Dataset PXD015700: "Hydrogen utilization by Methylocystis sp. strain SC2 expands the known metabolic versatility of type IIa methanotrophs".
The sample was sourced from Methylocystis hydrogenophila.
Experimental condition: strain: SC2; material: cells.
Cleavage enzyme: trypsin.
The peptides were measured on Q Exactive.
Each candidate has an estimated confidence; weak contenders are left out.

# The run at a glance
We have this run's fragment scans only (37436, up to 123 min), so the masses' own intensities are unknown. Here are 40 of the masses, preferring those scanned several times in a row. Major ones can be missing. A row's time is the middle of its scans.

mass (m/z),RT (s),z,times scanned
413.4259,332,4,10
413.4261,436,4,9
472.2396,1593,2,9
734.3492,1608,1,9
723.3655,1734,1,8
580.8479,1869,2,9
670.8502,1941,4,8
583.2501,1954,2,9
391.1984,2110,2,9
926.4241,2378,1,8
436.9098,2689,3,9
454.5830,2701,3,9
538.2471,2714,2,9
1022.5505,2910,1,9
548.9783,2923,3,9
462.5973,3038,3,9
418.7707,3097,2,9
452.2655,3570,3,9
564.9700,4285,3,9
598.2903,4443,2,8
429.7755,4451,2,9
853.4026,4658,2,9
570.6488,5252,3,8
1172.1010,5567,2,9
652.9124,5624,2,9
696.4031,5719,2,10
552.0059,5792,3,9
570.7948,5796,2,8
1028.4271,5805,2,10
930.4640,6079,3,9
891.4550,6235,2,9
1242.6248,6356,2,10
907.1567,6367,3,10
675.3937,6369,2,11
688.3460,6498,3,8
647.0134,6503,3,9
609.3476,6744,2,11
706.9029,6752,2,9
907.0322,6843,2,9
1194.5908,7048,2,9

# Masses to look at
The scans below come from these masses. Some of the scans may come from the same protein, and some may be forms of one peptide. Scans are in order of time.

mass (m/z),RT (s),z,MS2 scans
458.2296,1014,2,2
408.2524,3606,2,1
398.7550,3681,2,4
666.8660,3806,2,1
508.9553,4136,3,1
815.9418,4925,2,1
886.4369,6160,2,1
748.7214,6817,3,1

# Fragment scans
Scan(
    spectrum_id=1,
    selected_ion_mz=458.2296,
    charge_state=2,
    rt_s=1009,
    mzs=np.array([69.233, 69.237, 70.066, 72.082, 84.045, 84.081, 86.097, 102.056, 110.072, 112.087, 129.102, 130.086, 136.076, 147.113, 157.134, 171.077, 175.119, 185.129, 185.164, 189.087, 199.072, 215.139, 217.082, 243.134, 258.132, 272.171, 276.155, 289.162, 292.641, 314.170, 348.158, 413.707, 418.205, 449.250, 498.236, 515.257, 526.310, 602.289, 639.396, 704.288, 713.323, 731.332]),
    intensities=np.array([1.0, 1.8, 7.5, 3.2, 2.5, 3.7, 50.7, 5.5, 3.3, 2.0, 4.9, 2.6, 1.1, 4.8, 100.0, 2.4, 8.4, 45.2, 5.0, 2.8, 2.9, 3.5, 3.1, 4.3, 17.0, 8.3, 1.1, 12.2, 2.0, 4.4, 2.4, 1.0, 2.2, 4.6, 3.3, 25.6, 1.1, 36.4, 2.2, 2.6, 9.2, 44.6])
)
Ions assigned:
m/z 175.119: y1 +R
m/z 289.162: y2 +N
m/z 418.205: y3 +E
m/z 515.257: y4 +P
m/z 258.132: y4++
m/z 602.289: y5 +S
m/z 731.332: y6 +E
m/z 185.129: b2 +AL
m/z 314.170: b3 +E
m/z 498.236: y4-NH3
m/z 292.641: y5-H2O++
m/z 713.323: y6-H2O
m/z 413.707: y7-H2O++
m/z 157.134: a2
m/z 189.087: int ES-CO
m/z 199.072: int ES-H2O
m/z 215.139: int LE-CO
m/z 217.082: int ES
m/z 243.134: int LE
m/z 70.066: imm. P
m/z 84.045: imm. E-H2O
m/z 86.097: imm. L/I
m/z 102.056: imm. E
m/z 112.087: imm. R-NH3
Top hit: ALESPENR
Certainty: very strong, 99%
Source protein: Uncharacterized protein (F7D13_04345, A0ABX6EER8, Methylocystis rosea)

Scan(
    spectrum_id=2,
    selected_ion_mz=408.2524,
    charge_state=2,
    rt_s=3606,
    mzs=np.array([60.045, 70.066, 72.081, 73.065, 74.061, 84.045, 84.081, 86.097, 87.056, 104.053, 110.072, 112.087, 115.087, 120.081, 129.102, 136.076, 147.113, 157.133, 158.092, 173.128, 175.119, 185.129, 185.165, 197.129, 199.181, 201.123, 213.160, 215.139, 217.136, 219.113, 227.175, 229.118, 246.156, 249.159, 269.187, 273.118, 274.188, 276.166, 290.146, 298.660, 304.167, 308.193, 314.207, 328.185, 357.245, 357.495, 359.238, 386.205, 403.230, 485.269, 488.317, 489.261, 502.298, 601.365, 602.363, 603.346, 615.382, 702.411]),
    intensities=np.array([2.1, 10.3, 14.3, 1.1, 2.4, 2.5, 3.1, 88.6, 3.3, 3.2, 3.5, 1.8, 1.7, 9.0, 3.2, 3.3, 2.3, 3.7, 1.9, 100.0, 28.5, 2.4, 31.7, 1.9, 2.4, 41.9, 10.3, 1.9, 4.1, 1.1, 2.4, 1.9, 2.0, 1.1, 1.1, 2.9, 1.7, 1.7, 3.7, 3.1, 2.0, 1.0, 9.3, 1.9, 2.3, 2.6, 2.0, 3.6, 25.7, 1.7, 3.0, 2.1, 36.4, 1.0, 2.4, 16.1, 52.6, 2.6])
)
Ions assigned:
m/z 175.119: y1 +R
m/z 403.230: y3 +DI
m/z 502.298: y4 +V
m/z 615.382: y5 +L
m/z 308.193: y5++
m/z 702.411: y6 +S
m/z 201.123: b2 +IS
m/z 314.207: b3 +L
m/z 158.092: y1-NH3
m/z 386.205: y3-NH3
m/z 485.269: y4-NH3
m/z 173.128: a2
m/z 185.165: int LV-CO
m/z 213.160: int LV
m/z 229.118: int DI
m/z 328.185: int LVD
m/z 60.045: imm. S
m/z 72.081: imm. V
m/z 86.097: imm. L/I
m/z 112.087: imm. R-NH3
Top hit: ISLVDIR
Certainty: strong, 85%
Other possibilities: ISLVIDR - very weak, 5%
These differ by one swap of neighbours.
Source protein: DUF4258 domain-containing protein (EHO51_06095, A0A3G8M2Y7, Methylocystis rosea)

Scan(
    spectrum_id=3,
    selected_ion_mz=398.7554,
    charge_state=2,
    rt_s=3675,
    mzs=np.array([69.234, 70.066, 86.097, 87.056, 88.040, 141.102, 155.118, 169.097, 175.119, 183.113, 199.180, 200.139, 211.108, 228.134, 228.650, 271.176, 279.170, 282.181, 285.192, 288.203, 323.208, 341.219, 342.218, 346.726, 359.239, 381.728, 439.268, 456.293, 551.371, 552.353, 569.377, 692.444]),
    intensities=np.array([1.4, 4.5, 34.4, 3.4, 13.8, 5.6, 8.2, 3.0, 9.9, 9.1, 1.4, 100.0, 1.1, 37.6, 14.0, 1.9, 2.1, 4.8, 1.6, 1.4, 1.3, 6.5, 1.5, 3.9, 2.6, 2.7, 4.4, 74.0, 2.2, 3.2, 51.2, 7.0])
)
Ions assigned:
m/z 175.119: y1 +R
m/z 456.293: y4 +ALP
m/z 228.650: y4++
m/z 569.377: y5 +I
m/z 285.192: y5++
m/z 228.134: b3 +GGL
m/z 341.219: b4 +I
m/z 439.268: y4-NH3
m/z 552.353: y5-NH3
m/z 323.208: b4-H2O
m/z 87.056: a2
m/z 200.139: a3
m/z 282.181: int ALP
m/z 70.066: imm. P
m/z 86.097: imm. L/I
Top hit: GGLIALPR
Certainty: weak, 45%
Other possibilities: none of these - weak, 55%
Source protein: GTP pyrophosphokinase rsh (EHO51_11535, A0A3G8M5R5, Methylocystis rosea), if the peptide is right

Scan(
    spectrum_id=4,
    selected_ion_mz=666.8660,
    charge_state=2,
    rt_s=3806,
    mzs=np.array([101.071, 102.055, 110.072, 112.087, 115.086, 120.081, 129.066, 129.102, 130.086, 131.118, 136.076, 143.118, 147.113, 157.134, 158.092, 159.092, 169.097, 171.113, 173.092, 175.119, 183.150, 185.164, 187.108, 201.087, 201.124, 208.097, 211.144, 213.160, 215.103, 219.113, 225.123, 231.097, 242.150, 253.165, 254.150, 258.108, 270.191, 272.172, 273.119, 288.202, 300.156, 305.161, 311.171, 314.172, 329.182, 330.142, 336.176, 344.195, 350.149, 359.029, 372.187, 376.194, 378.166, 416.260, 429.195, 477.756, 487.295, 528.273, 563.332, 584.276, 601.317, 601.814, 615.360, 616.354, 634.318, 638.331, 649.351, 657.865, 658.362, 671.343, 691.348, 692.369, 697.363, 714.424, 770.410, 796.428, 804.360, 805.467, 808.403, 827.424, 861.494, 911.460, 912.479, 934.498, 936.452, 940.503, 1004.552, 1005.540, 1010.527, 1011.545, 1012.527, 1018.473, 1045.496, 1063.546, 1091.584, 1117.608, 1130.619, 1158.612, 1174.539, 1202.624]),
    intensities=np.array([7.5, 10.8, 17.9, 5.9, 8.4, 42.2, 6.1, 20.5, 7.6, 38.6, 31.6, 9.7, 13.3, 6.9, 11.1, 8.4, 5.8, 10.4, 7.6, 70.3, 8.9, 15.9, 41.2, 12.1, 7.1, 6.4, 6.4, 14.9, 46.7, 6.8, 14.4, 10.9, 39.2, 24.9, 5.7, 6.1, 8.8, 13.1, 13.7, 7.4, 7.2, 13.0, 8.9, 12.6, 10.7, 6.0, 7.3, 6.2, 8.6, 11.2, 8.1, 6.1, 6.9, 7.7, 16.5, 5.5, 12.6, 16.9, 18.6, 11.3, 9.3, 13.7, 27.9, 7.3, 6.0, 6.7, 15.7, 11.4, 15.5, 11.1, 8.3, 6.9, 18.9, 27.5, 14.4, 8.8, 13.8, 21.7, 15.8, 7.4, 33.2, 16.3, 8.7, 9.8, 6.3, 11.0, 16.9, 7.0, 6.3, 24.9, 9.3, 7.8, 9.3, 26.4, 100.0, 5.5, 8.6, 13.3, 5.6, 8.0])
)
Ions assigned:
m/z 175.119: y1 +R
m/z 563.332: y5
m/z 692.369: y6 +E
m/z 805.467: y7 +L
m/z 934.498: y8 +E
m/z 1063.546: y9 +E
m/z 270.191: b2 +LR
m/z 528.273: b4 +EE
m/z 770.410: b6 +LE
m/z 827.424: b7 +G
m/z 940.503: b8 +L
m/z 1011.545: b9 +A
m/z 1158.612: b10 +F
m/z 158.092: y1-NH3
m/z 305.161: y2-NH3
m/z 376.194: y3-NH3
m/z 1202.624: y10-NH3
m/z 601.317: y10-H2O++
m/z 601.814: y10-NH3++
m/z 253.165: b2-NH3
m/z 1130.619: a10
m/z 657.865: prec-H2O++
m/z 658.362: prec-NH3++
m/z 242.150: int GLA
m/z 300.156: int LEG
m/z 429.195: int ELEG
m/z 102.055: imm. E
m/z 112.087: imm. R-NH3
m/z 120.081: imm. F
Top hit: LREELEGLAFR
Certainty: very strong, 99%
Source protein: GTP pyrophosphokinase rsh (EHO51_11535, A0A3G8M5R5, Methylocystis rosea)

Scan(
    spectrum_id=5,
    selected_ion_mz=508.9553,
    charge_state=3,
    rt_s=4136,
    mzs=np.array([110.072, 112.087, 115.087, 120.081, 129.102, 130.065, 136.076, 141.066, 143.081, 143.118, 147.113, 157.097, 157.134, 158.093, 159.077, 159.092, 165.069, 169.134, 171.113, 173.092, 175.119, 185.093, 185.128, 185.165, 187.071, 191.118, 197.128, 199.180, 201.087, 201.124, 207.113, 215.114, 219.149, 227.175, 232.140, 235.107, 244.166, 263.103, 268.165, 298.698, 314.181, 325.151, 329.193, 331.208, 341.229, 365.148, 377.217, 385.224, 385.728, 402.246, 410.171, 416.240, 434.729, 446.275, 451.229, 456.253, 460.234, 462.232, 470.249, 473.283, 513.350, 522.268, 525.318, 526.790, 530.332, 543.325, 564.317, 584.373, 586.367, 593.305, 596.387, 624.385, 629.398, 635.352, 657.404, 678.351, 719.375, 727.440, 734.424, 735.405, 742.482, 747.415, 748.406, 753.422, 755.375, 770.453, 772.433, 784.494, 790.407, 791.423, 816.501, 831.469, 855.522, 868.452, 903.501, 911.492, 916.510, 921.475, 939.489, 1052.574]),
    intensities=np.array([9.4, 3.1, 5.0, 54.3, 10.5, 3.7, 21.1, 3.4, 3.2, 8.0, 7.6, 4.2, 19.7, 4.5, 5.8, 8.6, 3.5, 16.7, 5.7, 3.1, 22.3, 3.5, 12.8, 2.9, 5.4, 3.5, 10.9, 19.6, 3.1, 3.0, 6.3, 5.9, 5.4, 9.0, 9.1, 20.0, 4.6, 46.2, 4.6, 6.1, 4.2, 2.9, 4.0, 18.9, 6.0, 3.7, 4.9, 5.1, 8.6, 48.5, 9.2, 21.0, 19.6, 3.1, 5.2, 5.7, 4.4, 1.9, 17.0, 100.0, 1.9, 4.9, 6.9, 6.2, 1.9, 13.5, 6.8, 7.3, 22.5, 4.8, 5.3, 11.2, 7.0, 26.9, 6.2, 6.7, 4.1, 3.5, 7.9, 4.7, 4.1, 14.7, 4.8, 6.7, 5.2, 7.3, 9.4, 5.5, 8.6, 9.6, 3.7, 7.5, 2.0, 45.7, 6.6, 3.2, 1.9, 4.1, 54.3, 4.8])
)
Ions assigned:
m/z 175.119: y1 +R
m/z 232.140: y2 +G
m/z 331.208: y3 +V
m/z 402.246: y4 +A
m/z 473.283: y5 +A
m/z 586.367: y6 +L
m/z 657.404: y7 +A
m/z 772.433: y8 +D
m/z 185.128: b2 +LA
m/z 341.229: b3 +R
m/z 525.318: b5 +PS
m/z 624.385: b6 +V
m/z 753.422: b7 +E
m/z 377.217: b7++
m/z 868.452: b8 +D
m/z 434.729: b8++
m/z 939.489: b9 +A
m/z 470.249: b9++
m/z 1052.574: b10 +L
m/z 526.790: b10++
m/z 158.093: y1-NH3
m/z 215.114: y2-NH3
m/z 314.181: y3-NH3
m/z 456.253: y5-NH3
m/z 921.475: b9-H2O
m/z 157.134: a2
m/z 596.387: a6
m/z 911.492: a9
m/z 115.087: int AA-CO
m/z 129.102: int VG-CO
m/z 143.081: int AA
m/z 143.118: int AV-CO
m/z 157.097: int VG
m/z 159.077: int DA-CO
m/z 171.113: int AV
m/z 185.093: int PS
m/z 187.071: int DA
m/z 112.087: imm. R-NH3
Top hit: LARPSVEDALAAVGR
Certainty: very strong, 99%
Source protein: GTP pyrophosphokinase rsh (EHO51_11535, A0A3G8M5R5, Methylocystis rosea)

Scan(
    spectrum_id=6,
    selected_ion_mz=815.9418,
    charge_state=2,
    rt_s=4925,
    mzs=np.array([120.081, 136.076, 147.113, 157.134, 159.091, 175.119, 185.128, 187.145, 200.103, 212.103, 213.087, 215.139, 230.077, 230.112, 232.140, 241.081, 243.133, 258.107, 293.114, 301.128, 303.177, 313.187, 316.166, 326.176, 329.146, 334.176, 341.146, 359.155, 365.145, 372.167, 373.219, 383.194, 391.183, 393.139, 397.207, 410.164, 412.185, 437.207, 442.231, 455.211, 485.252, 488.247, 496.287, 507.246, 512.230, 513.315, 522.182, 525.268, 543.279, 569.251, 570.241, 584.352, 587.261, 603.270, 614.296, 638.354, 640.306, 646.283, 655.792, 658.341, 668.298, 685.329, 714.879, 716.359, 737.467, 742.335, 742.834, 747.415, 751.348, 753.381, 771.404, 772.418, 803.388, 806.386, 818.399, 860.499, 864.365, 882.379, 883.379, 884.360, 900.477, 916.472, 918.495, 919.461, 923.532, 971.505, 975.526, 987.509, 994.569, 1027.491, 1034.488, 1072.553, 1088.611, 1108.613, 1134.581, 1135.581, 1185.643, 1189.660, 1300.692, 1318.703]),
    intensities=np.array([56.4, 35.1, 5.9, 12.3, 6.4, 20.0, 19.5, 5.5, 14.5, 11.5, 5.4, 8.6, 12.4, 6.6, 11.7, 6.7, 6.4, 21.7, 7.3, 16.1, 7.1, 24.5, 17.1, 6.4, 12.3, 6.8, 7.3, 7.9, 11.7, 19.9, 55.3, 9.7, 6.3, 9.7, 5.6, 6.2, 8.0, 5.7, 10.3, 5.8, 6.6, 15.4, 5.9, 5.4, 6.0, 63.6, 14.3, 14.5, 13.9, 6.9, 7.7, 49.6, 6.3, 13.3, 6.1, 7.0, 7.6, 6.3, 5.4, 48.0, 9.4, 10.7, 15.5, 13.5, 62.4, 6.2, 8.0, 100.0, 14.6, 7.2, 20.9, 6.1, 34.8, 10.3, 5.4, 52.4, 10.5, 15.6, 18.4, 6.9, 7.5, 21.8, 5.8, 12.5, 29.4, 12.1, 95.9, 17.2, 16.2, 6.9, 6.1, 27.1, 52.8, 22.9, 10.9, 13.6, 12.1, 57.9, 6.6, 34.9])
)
Ions assigned:
m/z 175.119: y1 +R
m/z 232.140: y2 +G
m/z 303.177: y3 +A
m/z 513.315: y5 +PL
m/z 584.352: y6 +A
m/z 747.415: y7 +Y
m/z 860.499: y8 +I
m/z 975.526: y9 +D
m/z 1088.611: y10 +L
m/z 1189.660: y11 +T
m/z 1318.703: y12 +E
m/z 185.128: b2 +IA
m/z 313.187: b3 +Q
m/z 442.231: b4 +E
m/z 543.279: b5 +T
m/z 496.287: y5-NH3
m/z 1300.692: y12-H2O
m/z 714.879: y13-H2O++
m/z 525.268: b5-H2O
m/z 638.354: b6-H2O
m/z 753.381: b7-H2O
m/z 157.134: a2
m/z 187.145: int TL-CO
m/z 200.103: int AQ
m/z 215.139: int TL
m/z 230.112: int QE-CO
m/z 258.107: int QE
m/z 329.146: int AQE
m/z 341.146: int QET-H2O
m/z 359.155: int QET
m/z 136.076: imm. Y
Top hit: IAQETLDIYAPLAGR
Certainty: very strong, 99%
Source protein: GTP pyrophosphokinase rsh (EHO51_11535, A0A3G8M5R5, Methylocystis rosea)
Apparently also in the isolation window: M[Oxidation]YVHTSFPNNTFALDLSDPTR/3 at m/z 814.72, with y3 373.219, y4 488.247, y7 803.388, b7 882.379, y8 916.472, y9 987.509, y10 1134.581

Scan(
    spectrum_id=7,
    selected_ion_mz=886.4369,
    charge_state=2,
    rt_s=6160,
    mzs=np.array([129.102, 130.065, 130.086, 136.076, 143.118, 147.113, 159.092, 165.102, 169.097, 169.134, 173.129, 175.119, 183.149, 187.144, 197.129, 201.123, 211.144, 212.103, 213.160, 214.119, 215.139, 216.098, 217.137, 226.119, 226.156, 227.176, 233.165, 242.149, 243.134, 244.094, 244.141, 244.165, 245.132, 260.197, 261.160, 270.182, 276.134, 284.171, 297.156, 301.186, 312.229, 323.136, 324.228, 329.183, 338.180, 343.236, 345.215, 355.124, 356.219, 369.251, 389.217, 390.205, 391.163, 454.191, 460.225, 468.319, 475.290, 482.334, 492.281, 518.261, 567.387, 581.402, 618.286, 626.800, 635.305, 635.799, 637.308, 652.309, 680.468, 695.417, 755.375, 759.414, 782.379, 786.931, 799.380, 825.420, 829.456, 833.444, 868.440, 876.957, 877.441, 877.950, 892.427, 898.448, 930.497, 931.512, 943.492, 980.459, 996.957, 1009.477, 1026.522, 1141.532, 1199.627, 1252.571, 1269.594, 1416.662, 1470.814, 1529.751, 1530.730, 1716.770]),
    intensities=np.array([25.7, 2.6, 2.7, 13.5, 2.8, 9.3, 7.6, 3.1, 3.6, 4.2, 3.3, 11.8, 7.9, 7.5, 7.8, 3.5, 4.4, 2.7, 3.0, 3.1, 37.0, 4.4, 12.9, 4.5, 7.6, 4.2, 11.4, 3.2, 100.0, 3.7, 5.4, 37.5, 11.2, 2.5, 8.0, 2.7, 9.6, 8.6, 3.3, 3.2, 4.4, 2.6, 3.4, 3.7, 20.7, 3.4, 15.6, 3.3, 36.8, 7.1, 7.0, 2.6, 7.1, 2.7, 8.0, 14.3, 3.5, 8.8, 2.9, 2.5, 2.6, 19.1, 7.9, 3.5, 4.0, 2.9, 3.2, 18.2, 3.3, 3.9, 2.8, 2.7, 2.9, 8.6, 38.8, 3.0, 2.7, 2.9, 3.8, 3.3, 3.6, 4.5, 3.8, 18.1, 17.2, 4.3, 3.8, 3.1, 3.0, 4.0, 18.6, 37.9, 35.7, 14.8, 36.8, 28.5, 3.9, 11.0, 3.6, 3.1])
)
Ions assigned:
m/z 147.113: y1 +K
m/z 244.165: y2 +P
m/z 345.215: y3 +T
m/z 492.281: y4 +F
m/z 652.309: y5 +C[Carbamidomethyl]
m/z 799.380: y6 +F
m/z 898.448: y7 +V
m/z 1141.532: y9 +DQ
m/z 1269.594: y10 +Q
m/z 635.305: y10++
m/z 1416.662: y11 +F
m/z 1529.751: y12 +L
m/z 243.134: b2 +LE
m/z 356.219: b3 +L
m/z 129.102: y1-H2O
m/z 130.086: y1-NH3
m/z 226.156: y2-H2O
m/z 1009.477: y8-NH3
m/z 1252.571: y10-NH3
m/z 215.139: a2
m/z 877.441: prec-H2O++
m/z 216.098: int QD-CO
m/z 233.165: int LF-CO
m/z 244.094: int QD
m/z 261.160: int LF
m/z 276.134: int FQ
m/z 389.217: int LFQ
m/z 390.205: int ELF
m/z 391.163: int FQD
m/z 518.261: int ELFQ
m/z 877.950: prec-H2O++ iso1
Top hit: LELFQDQVFC[Carbamidomethyl]FTPK
Certainty: very strong, 99%
Source protein: GTP pyrophosphokinase rsh (EHO51_11535, A0A3G8M5R5, Methylocystis rosea)

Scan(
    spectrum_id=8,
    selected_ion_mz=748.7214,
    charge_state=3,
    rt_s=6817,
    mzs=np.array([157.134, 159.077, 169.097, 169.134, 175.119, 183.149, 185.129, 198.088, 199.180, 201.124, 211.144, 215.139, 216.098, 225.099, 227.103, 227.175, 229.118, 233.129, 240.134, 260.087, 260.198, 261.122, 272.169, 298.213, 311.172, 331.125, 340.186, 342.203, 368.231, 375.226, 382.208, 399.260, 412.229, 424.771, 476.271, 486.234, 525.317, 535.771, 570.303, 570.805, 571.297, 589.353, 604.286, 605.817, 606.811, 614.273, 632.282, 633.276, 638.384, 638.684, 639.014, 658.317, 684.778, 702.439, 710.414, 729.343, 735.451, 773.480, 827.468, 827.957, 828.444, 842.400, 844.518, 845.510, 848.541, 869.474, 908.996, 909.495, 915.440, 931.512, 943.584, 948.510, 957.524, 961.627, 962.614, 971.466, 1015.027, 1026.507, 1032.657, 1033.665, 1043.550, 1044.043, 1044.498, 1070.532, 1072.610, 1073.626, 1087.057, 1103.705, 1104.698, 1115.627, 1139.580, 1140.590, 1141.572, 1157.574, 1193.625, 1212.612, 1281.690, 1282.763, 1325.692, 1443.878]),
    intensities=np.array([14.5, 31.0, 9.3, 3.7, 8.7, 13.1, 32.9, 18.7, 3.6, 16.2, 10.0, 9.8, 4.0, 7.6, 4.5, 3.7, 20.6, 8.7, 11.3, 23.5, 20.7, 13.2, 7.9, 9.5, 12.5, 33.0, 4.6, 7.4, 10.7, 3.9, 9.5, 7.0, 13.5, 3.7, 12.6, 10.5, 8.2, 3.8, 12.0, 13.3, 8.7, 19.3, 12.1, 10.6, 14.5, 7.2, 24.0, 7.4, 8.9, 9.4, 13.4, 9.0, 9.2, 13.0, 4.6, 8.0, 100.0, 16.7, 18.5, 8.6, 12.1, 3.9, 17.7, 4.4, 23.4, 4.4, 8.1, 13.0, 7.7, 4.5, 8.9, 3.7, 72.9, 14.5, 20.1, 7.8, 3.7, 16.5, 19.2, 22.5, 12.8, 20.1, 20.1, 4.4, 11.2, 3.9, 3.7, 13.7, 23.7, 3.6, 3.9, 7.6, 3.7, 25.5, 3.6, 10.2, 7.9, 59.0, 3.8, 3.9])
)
Ions assigned:
m/z 260.198: y2 +LK
m/z 375.226: y3 +D
m/z 476.271: y4 +T
m/z 589.353: y5 +L
m/z 702.439: y6 +I
m/z 773.480: y7 +A
m/z 844.518: y8 +A
m/z 943.584: y9 +V
m/z 1282.763: y12 +PLE
m/z 710.414: y13++ +H
m/z 827.468: y15++ +FS
m/z 908.996: y16++ +Y
m/z 957.524: y17++ +P
m/z 1015.027: y18++ +D
m/z 1043.550: y19++ +G
m/z 1087.057: y20++ +S
m/z 159.077: b2 +AS
m/z 216.098: b3 +G
m/z 331.125: b4 +D
m/z 948.510: y17-H2O++
m/z 198.088: b3-H2O
m/z 260.087: int SGD
m/z 298.213: int AIL
m/z 340.186: int PLE
m/z 342.203: int LEV
m/z 399.260: int AILT
m/z 632.282: int PYFSH
m/z 909.495: y16++ iso1
m/z 1044.043: y19++ iso1
Top hit: ASGDPYFSHPLEVAAILTDLK
Certainty: very strong, 99%
Source protein: GTP pyrophosphokinase rsh (EHO51_11535, A0A3G8M5R5, Methylocystis rosea)

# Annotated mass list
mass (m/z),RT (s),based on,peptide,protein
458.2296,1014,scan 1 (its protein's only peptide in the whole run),ALESPENR,Uncharacterized protein (A0ABX6EER8) (rests on one peptide)
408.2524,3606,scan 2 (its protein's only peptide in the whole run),ISLVDIR,DUF4258 domain-containing protein (A0A3G8M2Y7) (rests on one peptide)
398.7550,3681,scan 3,GGLIALPR (only a guess),"GTP pyrophosphokinase rsh (A0A3G8M5R5), if the peptide is right"
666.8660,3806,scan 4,LREELEGLAFR,GTP pyrophosphokinase rsh (A0A3G8M5R5)
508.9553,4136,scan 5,LARPSVEDALAAVGR,GTP pyrophosphokinase rsh (A0A3G8M5R5)
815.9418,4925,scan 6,IAQETLDIYAPLAGR,GTP pyrophosphokinase rsh (A0A3G8M5R5)
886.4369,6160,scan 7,LELFQDQVFC[Carbamidomethyl]FTPK,GTP pyrophosphokinase rsh (A0A3G8M5R5)
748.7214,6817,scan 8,ASGDPYFSHPLEVAAILTDLK,GTP pyrophosphokinase rsh (A0A3G8M5R5)

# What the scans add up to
- Scans 4, 5, 6, 7 and 8: 5 peptides of GTP pyrophosphokinase rsh (EHO51_11535, A0A3G8M5R5, Methylocystis rosea). These scans cover residues 40-60, 158-172, 178-188, 385-398 and 517-531 of its 735 residues. Scan 3 may belong here too.